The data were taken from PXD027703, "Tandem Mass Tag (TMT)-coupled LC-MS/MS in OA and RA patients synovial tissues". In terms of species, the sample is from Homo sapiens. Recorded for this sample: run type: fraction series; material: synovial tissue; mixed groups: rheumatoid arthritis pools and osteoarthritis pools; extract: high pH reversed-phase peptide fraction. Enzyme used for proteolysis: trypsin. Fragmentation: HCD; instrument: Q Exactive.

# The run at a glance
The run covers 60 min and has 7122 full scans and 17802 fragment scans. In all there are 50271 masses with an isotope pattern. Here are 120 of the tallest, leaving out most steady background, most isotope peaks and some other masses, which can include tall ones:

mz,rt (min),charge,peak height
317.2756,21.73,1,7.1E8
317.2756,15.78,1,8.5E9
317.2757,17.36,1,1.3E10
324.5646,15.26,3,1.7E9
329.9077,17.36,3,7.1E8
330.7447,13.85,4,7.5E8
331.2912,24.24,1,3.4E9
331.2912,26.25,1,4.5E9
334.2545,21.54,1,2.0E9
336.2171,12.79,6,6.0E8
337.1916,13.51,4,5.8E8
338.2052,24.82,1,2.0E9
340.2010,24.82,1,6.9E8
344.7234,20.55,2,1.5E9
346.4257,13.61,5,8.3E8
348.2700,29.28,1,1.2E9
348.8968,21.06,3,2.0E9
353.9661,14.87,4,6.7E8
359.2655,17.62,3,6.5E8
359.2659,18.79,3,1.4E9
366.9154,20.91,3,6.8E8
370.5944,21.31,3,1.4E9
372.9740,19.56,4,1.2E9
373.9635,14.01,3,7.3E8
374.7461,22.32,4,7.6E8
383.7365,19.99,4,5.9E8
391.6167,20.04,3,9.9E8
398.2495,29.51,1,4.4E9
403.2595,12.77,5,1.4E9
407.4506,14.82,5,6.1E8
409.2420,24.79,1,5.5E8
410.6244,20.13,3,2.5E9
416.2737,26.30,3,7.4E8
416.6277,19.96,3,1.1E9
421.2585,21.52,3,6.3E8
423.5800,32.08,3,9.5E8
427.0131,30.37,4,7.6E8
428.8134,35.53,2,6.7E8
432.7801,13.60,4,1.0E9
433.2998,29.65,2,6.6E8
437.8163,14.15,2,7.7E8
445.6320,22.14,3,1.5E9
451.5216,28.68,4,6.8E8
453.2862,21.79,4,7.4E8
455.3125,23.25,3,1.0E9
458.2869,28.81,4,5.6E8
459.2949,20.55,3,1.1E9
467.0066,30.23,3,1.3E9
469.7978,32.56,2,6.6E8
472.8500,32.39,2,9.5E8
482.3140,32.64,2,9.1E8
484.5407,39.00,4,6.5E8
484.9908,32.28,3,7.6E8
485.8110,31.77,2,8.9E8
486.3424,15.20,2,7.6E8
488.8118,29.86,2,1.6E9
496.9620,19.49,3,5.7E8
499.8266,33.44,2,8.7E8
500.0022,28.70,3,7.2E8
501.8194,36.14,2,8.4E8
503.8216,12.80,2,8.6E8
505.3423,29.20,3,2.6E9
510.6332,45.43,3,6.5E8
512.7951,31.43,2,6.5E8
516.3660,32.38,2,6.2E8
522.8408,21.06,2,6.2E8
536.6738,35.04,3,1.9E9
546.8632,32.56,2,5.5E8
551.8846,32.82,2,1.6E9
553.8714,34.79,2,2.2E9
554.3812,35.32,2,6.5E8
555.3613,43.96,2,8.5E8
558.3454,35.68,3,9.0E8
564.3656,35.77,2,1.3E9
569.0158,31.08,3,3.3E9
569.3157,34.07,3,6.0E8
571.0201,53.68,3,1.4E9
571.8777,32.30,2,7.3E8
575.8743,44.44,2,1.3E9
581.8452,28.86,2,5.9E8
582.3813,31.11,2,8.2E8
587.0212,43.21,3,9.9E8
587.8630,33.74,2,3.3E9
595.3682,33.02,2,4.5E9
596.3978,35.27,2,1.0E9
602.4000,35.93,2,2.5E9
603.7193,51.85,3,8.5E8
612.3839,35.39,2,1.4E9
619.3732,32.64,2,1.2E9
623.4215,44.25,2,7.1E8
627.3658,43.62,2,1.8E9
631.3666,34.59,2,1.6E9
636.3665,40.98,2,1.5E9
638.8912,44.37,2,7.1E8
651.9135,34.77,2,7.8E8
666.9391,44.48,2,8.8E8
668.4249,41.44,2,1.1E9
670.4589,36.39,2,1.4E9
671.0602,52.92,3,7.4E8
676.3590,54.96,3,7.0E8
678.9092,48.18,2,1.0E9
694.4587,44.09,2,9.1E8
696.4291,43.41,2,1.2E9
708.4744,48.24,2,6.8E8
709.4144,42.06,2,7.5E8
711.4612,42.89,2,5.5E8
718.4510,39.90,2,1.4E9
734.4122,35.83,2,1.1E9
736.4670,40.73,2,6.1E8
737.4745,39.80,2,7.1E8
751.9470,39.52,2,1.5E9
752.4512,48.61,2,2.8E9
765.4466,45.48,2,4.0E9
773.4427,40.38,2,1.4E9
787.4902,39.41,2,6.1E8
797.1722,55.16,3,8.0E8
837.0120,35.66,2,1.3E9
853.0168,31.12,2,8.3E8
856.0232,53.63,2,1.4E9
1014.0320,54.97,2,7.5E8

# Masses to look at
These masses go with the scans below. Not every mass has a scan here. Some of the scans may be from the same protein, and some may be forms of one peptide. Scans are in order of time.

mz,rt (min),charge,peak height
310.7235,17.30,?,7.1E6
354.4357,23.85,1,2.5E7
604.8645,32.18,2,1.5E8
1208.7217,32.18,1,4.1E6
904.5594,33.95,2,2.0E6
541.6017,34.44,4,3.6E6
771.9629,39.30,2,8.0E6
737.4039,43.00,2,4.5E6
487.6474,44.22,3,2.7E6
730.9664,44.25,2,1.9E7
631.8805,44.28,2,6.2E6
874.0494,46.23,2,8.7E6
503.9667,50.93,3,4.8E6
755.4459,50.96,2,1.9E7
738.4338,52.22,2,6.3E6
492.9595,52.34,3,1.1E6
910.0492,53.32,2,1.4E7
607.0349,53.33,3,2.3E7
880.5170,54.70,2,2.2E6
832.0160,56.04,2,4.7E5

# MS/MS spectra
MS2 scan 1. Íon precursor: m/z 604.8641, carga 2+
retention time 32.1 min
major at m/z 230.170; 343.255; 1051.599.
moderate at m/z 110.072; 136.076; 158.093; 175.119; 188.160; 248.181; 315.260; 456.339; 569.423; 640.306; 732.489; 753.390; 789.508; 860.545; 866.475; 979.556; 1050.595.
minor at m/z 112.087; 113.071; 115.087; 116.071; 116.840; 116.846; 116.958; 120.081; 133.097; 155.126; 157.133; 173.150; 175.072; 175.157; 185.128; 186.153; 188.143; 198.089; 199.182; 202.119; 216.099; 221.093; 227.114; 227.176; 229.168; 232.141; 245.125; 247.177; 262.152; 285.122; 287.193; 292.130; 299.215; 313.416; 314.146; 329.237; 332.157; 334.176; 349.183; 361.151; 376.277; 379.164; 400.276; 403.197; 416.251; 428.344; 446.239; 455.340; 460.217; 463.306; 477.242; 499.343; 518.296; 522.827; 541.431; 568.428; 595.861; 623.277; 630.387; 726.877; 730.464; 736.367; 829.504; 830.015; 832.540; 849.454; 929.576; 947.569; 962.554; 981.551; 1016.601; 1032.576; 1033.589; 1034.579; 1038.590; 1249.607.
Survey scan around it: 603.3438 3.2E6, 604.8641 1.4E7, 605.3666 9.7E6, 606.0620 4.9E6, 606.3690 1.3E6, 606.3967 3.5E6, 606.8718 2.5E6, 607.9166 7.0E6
First choice: (tmt)-LLIYGASSR [99%]
From: Immunoglobulin kappa variable 3-20 (IGKV3-20, P01619)
Labelled peaks:
230.170 cleaved tag
343.255 b1+
456.339 b2+
569.423 b3+
175.119 y1+
866.475 y8+
789.508 b5+
315.260 a1+
136.076 immonium Y
158.093 y1-NH3+
753.390 y7+
640.306 y6+
732.489 b4+
860.545 b6+
112.087 immonium R-NH3
245.125 y2-NH3+
477.242 y5+
332.157 y3-NH3+
623.277 y6-NH3+
199.182 internal LI-CO
428.344 a2+
595.861 prec-H2O++
227.176 internal LI
221.093 internal YG
175.072 internal SS
460.217 y5-NH3+
541.431 a3+
947.569 b7+
292.130 internal YGA
334.176 internal IYG
403.197 y4-NH3+
349.183 y3+
262.152 y2+
849.454 y8-NH3+
1016.601 b8-H2O+
736.367 y7-NH3+
216.099 internal GAS
198.089 internal GAS-H2O
379.164 internal YGAS

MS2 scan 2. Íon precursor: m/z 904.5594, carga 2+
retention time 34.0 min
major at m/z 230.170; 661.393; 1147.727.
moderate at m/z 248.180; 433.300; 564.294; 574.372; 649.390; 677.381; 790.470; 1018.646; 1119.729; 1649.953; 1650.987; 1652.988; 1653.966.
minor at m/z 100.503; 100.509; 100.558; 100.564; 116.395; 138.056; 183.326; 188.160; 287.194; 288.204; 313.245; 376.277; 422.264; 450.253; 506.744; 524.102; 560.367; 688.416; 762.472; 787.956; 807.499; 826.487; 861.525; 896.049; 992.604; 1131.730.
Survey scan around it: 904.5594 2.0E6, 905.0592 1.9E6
First choice: (tmt)-GYNLLK(tmt)PMGK(tmt) [99%]
From: Synaptic vesicle membrane protein VAT-1 homolog (VAT1, Q99536)
Labelled peaks:
661.393 y4+
230.170 cleaved tag
1147.727 b6+
677.381 b4+
564.294 b3+
790.470 b5+
1018.646 y5+
649.390 a4+
433.300 y2+
1119.729 a6+
574.372 b6++
896.049 prec-NH3++
1131.730 y6+
376.277 y1+
688.416 b8++
762.472 a5+
422.264 a2+
287.194 b1+
450.253 b2+

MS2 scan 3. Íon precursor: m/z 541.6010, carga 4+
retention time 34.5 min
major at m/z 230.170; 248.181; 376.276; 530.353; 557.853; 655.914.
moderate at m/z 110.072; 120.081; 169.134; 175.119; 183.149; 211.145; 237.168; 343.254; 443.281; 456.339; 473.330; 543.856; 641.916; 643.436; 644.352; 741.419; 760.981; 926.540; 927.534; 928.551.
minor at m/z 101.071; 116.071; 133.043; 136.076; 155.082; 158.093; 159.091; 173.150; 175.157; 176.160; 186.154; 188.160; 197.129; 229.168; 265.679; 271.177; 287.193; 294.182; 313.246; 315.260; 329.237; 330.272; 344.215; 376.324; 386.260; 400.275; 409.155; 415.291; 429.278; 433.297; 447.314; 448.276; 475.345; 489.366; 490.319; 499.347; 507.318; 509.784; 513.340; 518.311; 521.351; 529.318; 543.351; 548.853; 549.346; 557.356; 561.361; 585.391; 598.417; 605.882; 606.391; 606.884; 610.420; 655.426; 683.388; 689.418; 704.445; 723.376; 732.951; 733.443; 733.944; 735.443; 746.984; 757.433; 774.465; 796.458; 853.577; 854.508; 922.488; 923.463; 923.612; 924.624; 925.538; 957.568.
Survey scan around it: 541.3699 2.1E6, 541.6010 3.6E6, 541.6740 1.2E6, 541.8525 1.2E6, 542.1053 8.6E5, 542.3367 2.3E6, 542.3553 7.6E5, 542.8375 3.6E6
First choice: (tmt)-NVSNLK(tmt)PVPLIGPK(tmt) [99%]
From: Saccharopine dehydrogenase-like oxidoreductase (SCCPDH, Q8NBX0)
Labelled peaks:
230.170 cleaved tag
557.853 b6++
376.276 y1+
530.353 y3+
655.914 b8++
473.330 y2+
237.168 y2++
644.352 b4+
643.436 y4+
760.981 b10++
443.281 b2+
344.215 b1+
757.433 b5+
606.391 b7++
549.346 b6-NH3++
853.577 y6+
415.291 a2+
704.445 b9++
548.853 b6-H2O++
265.679 y3++
294.182 internal PVP
585.391 internal NLK(tmt)

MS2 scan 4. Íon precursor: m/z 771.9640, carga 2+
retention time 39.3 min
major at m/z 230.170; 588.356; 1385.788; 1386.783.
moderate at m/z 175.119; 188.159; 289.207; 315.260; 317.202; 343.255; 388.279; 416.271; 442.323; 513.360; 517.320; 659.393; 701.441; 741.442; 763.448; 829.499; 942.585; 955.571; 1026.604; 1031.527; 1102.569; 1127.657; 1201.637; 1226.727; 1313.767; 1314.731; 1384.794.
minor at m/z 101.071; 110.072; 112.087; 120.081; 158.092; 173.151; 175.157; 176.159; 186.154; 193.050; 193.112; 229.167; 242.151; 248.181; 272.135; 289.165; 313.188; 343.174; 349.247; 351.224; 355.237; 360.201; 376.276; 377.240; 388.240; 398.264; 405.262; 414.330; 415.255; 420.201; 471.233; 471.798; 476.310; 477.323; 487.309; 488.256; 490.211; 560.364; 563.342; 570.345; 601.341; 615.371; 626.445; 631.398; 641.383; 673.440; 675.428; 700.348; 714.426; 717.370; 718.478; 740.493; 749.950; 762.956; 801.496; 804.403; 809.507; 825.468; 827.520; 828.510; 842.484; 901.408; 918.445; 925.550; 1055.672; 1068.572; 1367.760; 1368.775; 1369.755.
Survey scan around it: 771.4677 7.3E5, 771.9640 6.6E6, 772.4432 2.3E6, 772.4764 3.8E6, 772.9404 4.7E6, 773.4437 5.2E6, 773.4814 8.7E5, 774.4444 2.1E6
First choice: (tmt)-SVTALQLLQANR [99%]
From: Synaptic vesicle membrane protein VAT-1 homolog (VAT1, Q99536)
Labelled peaks:
230.170 cleaved tag
588.356 b4+
829.499 b6+
317.202 b1+
175.119 y1+
701.441 b5+
1127.657 y10+
942.585 b7+
517.320 b3+
416.271 b2+
763.448 prec-NH3++
1226.727 y11+
289.207 a1+
1026.604 y9+
955.571 y8+
388.279 a2+
842.484 y7+
158.092 y1-NH3+
272.135 y2-NH3+
601.341 y5+
1055.672 b8+
714.426 y6+
570.345 b4-H2O+
762.956 prec-H2O++
101.071 immonium Q
112.087 immonium R-NH3
488.256 y4+
560.364 a4+
360.201 y3+
343.174 y3-NH3+
289.165 y2+
825.468 y7-NH3+
925.550 b7-NH3+
355.237 internal LQL
471.233 y4-NH3+
398.264 b2-H2O+
313.188 internal ALQ

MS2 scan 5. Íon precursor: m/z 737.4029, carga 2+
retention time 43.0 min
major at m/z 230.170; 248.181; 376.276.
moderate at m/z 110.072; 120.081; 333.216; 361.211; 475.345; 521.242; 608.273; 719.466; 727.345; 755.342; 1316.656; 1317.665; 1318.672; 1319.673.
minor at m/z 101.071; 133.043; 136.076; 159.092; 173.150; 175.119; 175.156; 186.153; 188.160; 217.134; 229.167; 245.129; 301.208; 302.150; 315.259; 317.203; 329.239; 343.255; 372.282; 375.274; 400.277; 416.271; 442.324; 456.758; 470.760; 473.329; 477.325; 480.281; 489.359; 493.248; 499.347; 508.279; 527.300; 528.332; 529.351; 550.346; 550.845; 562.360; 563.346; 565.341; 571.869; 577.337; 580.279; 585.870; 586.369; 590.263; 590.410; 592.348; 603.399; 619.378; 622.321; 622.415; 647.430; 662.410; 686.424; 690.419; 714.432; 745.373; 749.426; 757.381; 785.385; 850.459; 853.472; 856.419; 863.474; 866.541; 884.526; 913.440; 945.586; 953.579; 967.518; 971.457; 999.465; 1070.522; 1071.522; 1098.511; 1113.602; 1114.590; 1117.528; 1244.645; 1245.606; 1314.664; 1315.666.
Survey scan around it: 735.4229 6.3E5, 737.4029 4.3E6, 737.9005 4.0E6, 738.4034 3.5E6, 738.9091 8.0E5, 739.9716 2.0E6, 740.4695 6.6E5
First choice: (tmt)-MC(cam)SFPFVK(tmt) [99%]
From: Complement factor H-related protein 5 (CFHR5, Q9BXR6)
Labelled peaks:
230.170 cleaved tag
376.276 y1+
719.466 y4+
361.211 b1+
755.342 b4+
608.273 b3+
727.345 a4+
120.081 immonium F
333.216 a1+
475.345 y2+
521.242 b2+
999.465 b6+
580.279 a3+
1113.602 y7+
866.541 y5+
493.248 a2+
622.415 y3+
133.043 immonium C(cam)
590.263 b3-H2O+
Further peaks fit a co-eluting peptide: (tmt)-MFNYAGWK(tmt) (2+), giving b2+ 508.279, y2+ 562.360, y3+ 619.378, b3+ 622.321, y4+ 690.419, b4+ 785.385, b5+ 856.419, b6+ 913.440, y6+ 967.518, y7+ 1114.590

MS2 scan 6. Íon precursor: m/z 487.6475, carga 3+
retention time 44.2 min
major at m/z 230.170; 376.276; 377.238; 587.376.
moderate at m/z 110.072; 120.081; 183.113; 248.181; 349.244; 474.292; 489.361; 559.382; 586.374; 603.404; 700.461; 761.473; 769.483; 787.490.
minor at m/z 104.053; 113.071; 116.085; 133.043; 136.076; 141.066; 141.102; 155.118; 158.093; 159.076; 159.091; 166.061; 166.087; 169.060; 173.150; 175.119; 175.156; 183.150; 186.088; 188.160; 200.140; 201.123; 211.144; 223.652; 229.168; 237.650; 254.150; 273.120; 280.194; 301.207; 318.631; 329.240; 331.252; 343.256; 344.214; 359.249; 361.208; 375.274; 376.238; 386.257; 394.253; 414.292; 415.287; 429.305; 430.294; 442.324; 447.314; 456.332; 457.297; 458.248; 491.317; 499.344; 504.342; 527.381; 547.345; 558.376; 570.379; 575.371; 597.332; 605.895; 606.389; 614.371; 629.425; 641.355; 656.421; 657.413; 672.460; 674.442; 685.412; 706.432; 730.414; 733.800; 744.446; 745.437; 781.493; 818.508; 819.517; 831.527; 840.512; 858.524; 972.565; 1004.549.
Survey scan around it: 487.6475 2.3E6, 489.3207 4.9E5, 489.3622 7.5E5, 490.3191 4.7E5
First choice: (tmt)-FPILSANIK(tmt) [99%]
From: 5'-nucleotidase (NT5E, P21589)
Labelled peaks:
376.276 y1+
377.238 b1+
587.376 b3+
230.170 cleaved tag
489.361 y2+
603.404 y3+
559.382 a3+
700.461 b4+
474.292 b2+
120.081 immonium F
349.244 a1+
586.374 y3-NH3+
769.483 b5-H2O+
761.473 y5+
183.113 internal LS-H2O
787.490 b5+
744.446 y5-NH3+
674.442 y4+
657.413 y4-NH3+
159.076 internal SA
183.150 internal PI-CO
858.524 b6+
141.066 internal SA-H2O
186.088 internal AN
972.565 b7+
211.144 internal PI
840.512 b6-H2O+
201.123 internal LS
359.249 y1-NH3+
158.093 internal AN-CO
273.120 internal SAN

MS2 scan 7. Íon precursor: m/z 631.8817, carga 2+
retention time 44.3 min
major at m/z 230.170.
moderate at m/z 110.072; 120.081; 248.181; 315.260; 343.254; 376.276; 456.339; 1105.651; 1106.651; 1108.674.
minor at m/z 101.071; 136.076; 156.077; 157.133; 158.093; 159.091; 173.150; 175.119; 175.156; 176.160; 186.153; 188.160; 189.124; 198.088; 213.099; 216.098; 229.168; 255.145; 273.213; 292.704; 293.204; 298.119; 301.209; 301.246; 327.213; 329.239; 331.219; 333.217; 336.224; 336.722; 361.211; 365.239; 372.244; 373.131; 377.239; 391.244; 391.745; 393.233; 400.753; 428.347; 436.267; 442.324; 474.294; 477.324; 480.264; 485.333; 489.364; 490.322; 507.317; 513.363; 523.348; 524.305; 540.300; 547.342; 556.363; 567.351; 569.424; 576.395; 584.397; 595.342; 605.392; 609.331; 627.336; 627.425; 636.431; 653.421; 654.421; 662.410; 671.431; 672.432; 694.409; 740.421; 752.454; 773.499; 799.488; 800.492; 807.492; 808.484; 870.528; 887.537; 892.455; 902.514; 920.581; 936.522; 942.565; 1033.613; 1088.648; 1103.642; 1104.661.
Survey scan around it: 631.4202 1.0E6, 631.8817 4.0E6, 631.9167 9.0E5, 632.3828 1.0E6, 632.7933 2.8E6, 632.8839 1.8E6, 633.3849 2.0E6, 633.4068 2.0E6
First choice: unassigned

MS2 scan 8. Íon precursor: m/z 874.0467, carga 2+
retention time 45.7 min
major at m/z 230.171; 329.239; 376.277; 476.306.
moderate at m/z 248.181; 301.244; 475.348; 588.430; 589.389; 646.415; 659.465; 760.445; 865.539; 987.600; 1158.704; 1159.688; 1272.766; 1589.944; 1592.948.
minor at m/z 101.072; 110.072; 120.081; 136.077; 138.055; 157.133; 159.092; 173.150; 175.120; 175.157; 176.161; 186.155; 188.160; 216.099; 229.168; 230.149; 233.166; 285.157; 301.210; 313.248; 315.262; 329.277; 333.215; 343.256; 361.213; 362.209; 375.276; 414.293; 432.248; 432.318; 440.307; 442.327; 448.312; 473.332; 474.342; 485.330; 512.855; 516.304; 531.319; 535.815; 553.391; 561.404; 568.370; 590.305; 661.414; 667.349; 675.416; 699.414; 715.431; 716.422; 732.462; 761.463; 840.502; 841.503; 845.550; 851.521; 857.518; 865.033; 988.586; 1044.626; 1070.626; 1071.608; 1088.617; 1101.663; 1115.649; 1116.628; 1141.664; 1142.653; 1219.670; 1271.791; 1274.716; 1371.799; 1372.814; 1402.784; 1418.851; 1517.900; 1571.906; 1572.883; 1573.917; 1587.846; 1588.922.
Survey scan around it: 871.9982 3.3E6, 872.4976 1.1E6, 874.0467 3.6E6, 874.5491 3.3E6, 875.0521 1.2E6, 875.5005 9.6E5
First choice: (tmt)-VFIGNLNTALVK(tmt) [90%]; alternatively (tmt)-VFIGNLNTAIVK(tmt) [10%]
The sequence fits with Ile and with Leu.
From: RNA-binding protein Raly (RALY, Q9UKM9) (or a close relative)
Labelled peaks (first sequence):
230.171 cleaved tag
376.277 y1+
329.239 b1+
476.306 b2+
301.244 a1+
589.389 b3+
475.348 y2+
1159.688 b9+
1158.704 y9+
760.445 b5+
588.430 y3+
987.600 b7+
1272.766 b10+
659.465 y4+
865.539 prec-NH3++
646.415 b4+
1418.851 y11+
561.404 a3+
1271.791 y10+
120.081 immonium F
448.312 a2+
1088.617 b8+
865.033 prec-H2O++
1372.814 b11+ iso1
1371.799 b11+
1141.664 b9-H2O+
216.099 internal NT
1142.653 b9-NH3+
1101.663 y8+
285.157 internal IGN
732.462 a5+
1070.626 b8-H2O+
857.518 y6-NH3+
1071.608 b8-NH3+

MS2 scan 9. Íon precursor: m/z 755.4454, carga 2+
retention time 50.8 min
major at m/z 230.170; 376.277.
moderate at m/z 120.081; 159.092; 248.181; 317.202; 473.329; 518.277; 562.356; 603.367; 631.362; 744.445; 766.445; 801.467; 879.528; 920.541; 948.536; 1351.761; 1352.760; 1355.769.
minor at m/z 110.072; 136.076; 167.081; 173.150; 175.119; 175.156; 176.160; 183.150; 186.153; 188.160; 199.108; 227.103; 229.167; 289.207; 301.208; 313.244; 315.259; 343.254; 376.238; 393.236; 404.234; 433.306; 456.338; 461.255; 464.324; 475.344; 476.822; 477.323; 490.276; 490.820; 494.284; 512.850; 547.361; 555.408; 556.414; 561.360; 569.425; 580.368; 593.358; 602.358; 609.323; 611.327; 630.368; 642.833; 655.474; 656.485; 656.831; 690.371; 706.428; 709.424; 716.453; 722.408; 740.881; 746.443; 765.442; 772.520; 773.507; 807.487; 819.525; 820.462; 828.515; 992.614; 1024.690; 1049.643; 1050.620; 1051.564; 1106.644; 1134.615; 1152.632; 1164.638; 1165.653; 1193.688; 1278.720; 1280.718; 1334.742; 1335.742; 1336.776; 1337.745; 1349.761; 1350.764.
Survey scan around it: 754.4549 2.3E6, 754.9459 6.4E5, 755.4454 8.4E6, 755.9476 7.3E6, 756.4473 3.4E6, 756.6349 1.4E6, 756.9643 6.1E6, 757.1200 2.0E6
First choice: (tmt)-SSGGLLGFWK(tmt) [99%]
From: Pleckstrin homology domain-containing family O member 2 (PLEKHO2, Q8TD55)
Labelled peaks:
230.170 cleaved tag
376.277 y1+
631.362 b5+
562.356 y2+
801.467 b7+
766.445 y4+
603.367 a5+
744.445 b6+
518.277 b4+
948.536 b8+
879.528 y5+
317.202 b1+
920.541 a8+
159.092 immonium W
120.081 immonium F
404.234 b2+
709.424 y3+
289.207 a1+
1193.688 y9+
746.443 prec-H2O++
461.255 b3+
716.453 a6+
1134.615 b9+
1049.643 y7+
376.238 a2+
992.614 y6+

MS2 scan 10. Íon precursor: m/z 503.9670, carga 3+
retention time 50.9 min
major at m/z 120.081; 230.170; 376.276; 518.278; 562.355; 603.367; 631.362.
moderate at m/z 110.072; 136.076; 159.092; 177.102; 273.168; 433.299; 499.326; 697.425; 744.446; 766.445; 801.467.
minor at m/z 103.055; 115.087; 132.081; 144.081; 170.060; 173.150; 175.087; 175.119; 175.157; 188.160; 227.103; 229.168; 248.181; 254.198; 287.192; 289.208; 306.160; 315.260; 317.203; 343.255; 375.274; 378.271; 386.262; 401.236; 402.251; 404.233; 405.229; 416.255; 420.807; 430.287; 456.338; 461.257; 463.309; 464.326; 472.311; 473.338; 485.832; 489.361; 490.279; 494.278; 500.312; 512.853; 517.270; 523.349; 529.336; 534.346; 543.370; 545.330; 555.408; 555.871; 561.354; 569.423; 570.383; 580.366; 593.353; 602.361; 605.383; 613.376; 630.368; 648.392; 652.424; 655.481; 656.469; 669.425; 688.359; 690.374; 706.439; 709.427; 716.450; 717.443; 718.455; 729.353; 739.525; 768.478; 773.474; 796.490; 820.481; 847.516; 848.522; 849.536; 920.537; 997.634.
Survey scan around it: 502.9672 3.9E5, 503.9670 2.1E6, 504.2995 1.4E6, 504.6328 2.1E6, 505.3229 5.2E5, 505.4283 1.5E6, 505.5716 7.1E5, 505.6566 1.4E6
The same neutral mass as scan 9, in a different charge state and at about the same time. Shared peaks include scan 9's b4+, b5+, b6+, b7+, y1+, y2+, y3+ and y4+.
First choice: (tmt)-SSGGLLGFWK(tmt) [99%]
From: Pleckstrin homology domain-containing family O member 2 (PLEKHO2, Q8TD55)
Labelled peaks:
120.081 immonium F
376.276 y1+
631.362 b5+
518.278 b4+
562.355 y2+
230.170 cleaved tag
603.367 a5+
159.092 immonium W
801.467 b7+
766.445 y4+
744.446 b6+
273.168 y2-NH3++
490.279 a4+
709.427 y3+
461.257 b3+
317.203 b1+
716.450 a6+
404.233 b2+
289.208 a1+
773.474 a7+
545.330 y2-NH3+

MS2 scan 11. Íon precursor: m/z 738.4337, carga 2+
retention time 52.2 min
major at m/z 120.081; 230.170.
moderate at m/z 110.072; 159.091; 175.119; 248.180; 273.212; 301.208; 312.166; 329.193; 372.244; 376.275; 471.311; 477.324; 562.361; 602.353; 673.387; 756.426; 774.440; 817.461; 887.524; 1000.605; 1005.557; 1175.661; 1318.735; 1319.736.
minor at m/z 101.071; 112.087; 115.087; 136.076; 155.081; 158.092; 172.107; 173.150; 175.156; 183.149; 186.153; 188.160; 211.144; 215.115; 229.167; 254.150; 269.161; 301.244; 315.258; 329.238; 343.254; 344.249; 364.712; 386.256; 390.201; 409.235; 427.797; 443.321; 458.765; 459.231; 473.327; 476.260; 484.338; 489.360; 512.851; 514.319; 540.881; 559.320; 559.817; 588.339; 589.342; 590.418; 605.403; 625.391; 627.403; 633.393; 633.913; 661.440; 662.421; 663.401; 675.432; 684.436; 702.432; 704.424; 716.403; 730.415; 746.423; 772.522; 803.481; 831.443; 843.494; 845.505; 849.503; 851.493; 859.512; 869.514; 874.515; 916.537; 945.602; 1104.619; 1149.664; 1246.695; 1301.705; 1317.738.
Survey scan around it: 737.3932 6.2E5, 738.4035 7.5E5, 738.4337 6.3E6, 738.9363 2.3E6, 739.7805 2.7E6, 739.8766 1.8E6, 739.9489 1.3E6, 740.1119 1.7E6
First choice: (tmt)-AAVMATLLFPGR [99%]
From: Methylthioribulose-1-phosphate dehydratase (APIP, Q96GX9)
Labelled peaks:
230.170 cleaved tag
120.081 immonium F
774.440 b6+
372.244 b2+
301.208 b1+
175.119 y1+
312.166 y3-NH3+
471.311 b3+
329.193 y3+
887.524 b7+
673.387 b5+
273.212 a1+
1005.557 y9+
602.353 b4+
1175.661 y11+
756.426 b6-H2O+
1000.605 b8+
1104.619 y10+
874.515 y8+
869.514 b7-H2O+
344.249 a2+
476.260 y4+
158.092 y1-NH3+
443.321 a3+
112.087 immonium R-NH3
459.231 y4-NH3+
702.432 y6+
803.481 y7+
589.342 y5+
215.115 y2-NH3+
588.339 y11++

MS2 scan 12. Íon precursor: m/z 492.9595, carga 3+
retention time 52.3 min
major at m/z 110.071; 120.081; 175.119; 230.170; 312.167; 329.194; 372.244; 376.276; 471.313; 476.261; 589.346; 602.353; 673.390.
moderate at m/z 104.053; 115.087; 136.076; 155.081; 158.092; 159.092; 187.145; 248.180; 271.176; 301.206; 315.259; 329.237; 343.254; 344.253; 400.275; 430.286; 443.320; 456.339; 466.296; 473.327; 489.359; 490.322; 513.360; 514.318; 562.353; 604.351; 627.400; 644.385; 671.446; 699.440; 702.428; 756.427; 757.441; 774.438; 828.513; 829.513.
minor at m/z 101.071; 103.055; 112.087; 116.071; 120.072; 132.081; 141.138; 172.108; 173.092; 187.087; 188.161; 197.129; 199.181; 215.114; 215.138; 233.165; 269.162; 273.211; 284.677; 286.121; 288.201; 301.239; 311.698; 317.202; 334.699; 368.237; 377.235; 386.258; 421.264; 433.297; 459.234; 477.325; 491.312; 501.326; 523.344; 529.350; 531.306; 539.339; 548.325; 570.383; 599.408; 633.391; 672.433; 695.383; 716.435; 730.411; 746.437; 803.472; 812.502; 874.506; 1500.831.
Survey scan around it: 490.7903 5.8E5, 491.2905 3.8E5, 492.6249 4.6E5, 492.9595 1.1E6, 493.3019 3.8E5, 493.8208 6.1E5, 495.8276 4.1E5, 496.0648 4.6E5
First choice: (tmt)-AAVMATLLFPGR via the M+1 peak [99%]
From: Methylthioribulose-1-phosphate dehydratase (APIP, Q96GX9)
Labelled peaks:
471.313 b3+
120.081 immonium F
230.170 cleaved tag
602.353 b4+
175.119 y1+
589.346 y5+
372.244 b2+
476.261 y4+
329.194 y3+
673.390 b5+
312.167 y3-NH3+
756.427 b6-H2O+
104.053 immonium M
774.438 b6+
443.320 a3+
301.206 b1+
702.428 y6+
187.145 internal TL-CO
158.092 y1-NH3+
344.253 a2+
155.081 internal PG
459.234 y4-NH3+
803.472 y7+
215.114 y2-NH3+
112.087 immonium R-NH3
273.211 a1+
197.129 internal TL-H2O
215.138 internal TL
173.092 internal AT
874.506 y8+

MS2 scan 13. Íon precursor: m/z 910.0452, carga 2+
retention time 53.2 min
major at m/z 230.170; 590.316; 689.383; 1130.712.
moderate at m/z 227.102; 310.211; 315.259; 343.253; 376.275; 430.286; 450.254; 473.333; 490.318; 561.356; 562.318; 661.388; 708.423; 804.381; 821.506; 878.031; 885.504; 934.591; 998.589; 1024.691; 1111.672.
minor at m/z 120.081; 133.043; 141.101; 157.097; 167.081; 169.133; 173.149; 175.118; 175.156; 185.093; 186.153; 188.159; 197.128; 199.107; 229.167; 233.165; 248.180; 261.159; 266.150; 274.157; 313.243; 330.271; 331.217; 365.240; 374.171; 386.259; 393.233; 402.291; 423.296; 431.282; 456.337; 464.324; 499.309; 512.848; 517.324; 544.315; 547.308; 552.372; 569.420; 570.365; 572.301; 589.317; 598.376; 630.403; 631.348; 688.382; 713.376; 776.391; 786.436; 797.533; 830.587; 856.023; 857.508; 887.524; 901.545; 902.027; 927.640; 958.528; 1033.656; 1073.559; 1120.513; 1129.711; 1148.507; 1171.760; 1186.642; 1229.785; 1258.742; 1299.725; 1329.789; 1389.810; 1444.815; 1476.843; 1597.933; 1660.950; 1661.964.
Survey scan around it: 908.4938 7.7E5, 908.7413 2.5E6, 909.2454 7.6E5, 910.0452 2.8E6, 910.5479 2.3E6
First choice: (tmt)-LSC(cam)VPVLIFANK(tmt) [90%]
From: ADP-ribosylation factor-like protein 3 (ARL3, P36405)
Labelled peaks:
230.170 cleaved tag
590.316 b3+
689.383 b4+
1130.712 y8+
661.388 a4+
343.253 b1+
708.423 y4+
376.275 y1+
562.318 a3+
315.259 a1+
561.356 y3+
998.589 b7+
490.318 y2+
430.286 b2+
885.504 b6+
821.506 y5+
310.211 internal PVL
934.591 y6+
1111.672 b8+
120.081 immonium F
197.128 internal VP
857.508 a6+
133.043 immonium C(cam)
786.436 b5+
572.301 b3-H2O+
1476.843 y11+
169.133 internal VP-CO
402.291 a2+
423.296 internal PVLI
1258.742 b9+
1329.789 b10+
1229.785 y9+
570.365 internal PVLIF
1389.810 y10+
261.159 internal IF
233.165 internal IF-CO
1033.656 y7+

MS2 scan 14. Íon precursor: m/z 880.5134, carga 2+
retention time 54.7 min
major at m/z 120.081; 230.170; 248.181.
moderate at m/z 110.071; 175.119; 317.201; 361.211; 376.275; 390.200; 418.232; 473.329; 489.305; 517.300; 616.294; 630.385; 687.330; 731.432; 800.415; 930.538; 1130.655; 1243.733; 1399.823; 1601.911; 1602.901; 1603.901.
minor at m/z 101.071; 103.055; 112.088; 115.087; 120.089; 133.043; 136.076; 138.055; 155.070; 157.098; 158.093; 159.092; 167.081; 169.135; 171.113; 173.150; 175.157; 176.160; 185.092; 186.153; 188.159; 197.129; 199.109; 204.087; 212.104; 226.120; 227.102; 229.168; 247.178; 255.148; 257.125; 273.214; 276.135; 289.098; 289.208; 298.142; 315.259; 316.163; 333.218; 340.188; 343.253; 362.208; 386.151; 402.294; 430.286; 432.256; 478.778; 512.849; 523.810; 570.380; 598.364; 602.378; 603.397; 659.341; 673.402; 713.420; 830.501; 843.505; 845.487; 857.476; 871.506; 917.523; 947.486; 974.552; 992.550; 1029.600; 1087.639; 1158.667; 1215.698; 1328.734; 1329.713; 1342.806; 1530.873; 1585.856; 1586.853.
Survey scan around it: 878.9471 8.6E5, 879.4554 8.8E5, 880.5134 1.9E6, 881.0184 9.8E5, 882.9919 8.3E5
First choice: (tmt)-MGVITVSGLAGLVSAR [90%]
From: MICOS complex subunit MIC27 (APOOL, Q6UXV4)
Labelled peaks:
230.170 cleaved tag
517.300 b3+
175.119 y1+
418.232 b2+
1130.655 y12+
630.385 b4+
489.305 a3+
1399.823 y15+
930.538 y10+
361.211 b1+
1243.733 y13+
731.432 b5+
1029.600 y11+
333.218 a1+
974.552 b8+
830.501 b6+
1215.698 b11+
1087.639 b9+
843.505 y9+
871.506 prec-H2O++
158.093 y1-NH3+
713.420 b5-H2O+
112.088 immonium R-NH3
673.402 y7+
1158.667 b10+
432.256 y4+
316.163 y3-NH3+
1342.806 y14+

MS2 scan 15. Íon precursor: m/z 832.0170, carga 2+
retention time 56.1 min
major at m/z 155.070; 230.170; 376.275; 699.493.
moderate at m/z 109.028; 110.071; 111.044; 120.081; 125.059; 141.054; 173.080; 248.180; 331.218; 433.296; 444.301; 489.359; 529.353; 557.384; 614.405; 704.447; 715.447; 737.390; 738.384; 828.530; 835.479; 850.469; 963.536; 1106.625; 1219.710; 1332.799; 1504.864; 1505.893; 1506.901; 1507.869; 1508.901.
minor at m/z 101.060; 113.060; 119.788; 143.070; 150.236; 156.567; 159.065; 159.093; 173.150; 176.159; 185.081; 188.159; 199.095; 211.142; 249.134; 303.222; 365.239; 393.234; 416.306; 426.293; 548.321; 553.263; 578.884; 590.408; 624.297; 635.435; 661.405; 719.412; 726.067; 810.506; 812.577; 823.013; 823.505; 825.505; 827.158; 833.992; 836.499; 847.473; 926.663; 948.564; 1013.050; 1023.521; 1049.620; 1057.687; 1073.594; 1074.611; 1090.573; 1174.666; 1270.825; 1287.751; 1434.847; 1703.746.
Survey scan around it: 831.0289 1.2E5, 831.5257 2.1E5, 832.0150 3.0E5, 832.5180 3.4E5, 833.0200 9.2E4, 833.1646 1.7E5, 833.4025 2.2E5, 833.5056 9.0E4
First choice: (tmt)-TILGTIMNTIK(tmt) [99%]
From: FK506-binding protein 15 (FKBP15, Q5T1M5)
Labelled peaks:
230.170 cleaved tag
376.275 y1+
444.301 b2+
331.218 b1+
489.359 y2+
557.384 b3+
1106.625 y8+
828.530 b6+
715.447 b5+
614.405 b4+
1219.710 y9+
835.479 y5+
704.447 y4+
1332.799 y10+
823.505 prec-NH3++
590.408 y3+
823.013 prec-H2O++
303.222 a1+
1049.620 y7+
1287.751 b10+
948.564 y6+
1174.666 b9+
416.306 a2+
426.293 b2-H2O+

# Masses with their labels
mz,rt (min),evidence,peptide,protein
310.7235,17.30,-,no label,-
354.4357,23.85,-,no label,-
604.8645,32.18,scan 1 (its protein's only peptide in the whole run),(tmt)-LLIYGASSR,IGKV3-20 (rests on one peptide)
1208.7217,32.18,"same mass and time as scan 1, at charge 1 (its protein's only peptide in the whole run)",(tmt)-LLIYGASSR,IGKV3-20 (rests on one peptide)
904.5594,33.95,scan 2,(tmt)-GYNLLK(tmt)PMGK(tmt),VAT1
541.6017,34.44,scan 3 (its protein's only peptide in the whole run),(tmt)-NVSNLK(tmt)PVPLIGPK(tmt),SCCPDH (rests on one peptide)
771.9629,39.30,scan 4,(tmt)-SVTALQLLQANR,VAT1
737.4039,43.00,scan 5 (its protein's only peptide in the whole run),(tmt)-MC(cam)SFPFVK(tmt),CFHR5 (rests on one peptide)
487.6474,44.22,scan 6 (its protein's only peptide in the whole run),(tmt)-FPILSANIK(tmt),NT5E (rests on one peptide)
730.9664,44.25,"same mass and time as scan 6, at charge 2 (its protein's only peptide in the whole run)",(tmt)-FPILSANIK(tmt),NT5E (rests on one peptide)
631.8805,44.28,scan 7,no label,-
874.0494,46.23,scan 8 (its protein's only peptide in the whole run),(tmt)-VFIGNLNTALVK(tmt),RALY (or a close relative) (rests on one peptide)
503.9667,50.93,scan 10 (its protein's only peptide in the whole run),(tmt)-SSGGLLGFWK(tmt),PLEKHO2 (rests on one peptide)
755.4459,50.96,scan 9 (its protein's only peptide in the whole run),(tmt)-SSGGLLGFWK(tmt),PLEKHO2 (rests on one peptide)
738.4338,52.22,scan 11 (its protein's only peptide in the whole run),(tmt)-AAVMATLLFPGR,APIP (rests on one peptide)
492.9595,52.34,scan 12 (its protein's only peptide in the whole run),(tmt)-AAVMATLLFPGR via the M+1 peak,APIP (rests on one peptide)
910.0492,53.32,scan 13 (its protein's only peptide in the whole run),(tmt)-LSC(cam)VPVLIFANK(tmt),ARL3 (rests on one peptide)
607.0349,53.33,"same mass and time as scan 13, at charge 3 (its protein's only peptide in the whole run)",(tmt)-LSC(cam)VPVLIFANK(tmt),ARL3 (rests on one peptide)
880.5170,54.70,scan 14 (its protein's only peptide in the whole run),(tmt)-MGVITVSGLAGLVSAR,APOOL (rests on one peptide)
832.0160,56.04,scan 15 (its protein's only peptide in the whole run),(tmt)-TILGTIMNTIK(tmt),FKBP15 (rests on one peptide)

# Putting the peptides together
- Scans 2 and 4: 2 peptides of Synaptic vesicle membrane protein VAT-1 homolog (VAT1, Q99536). These scans cover residues 272-281 and 310-321 of its 393 residues.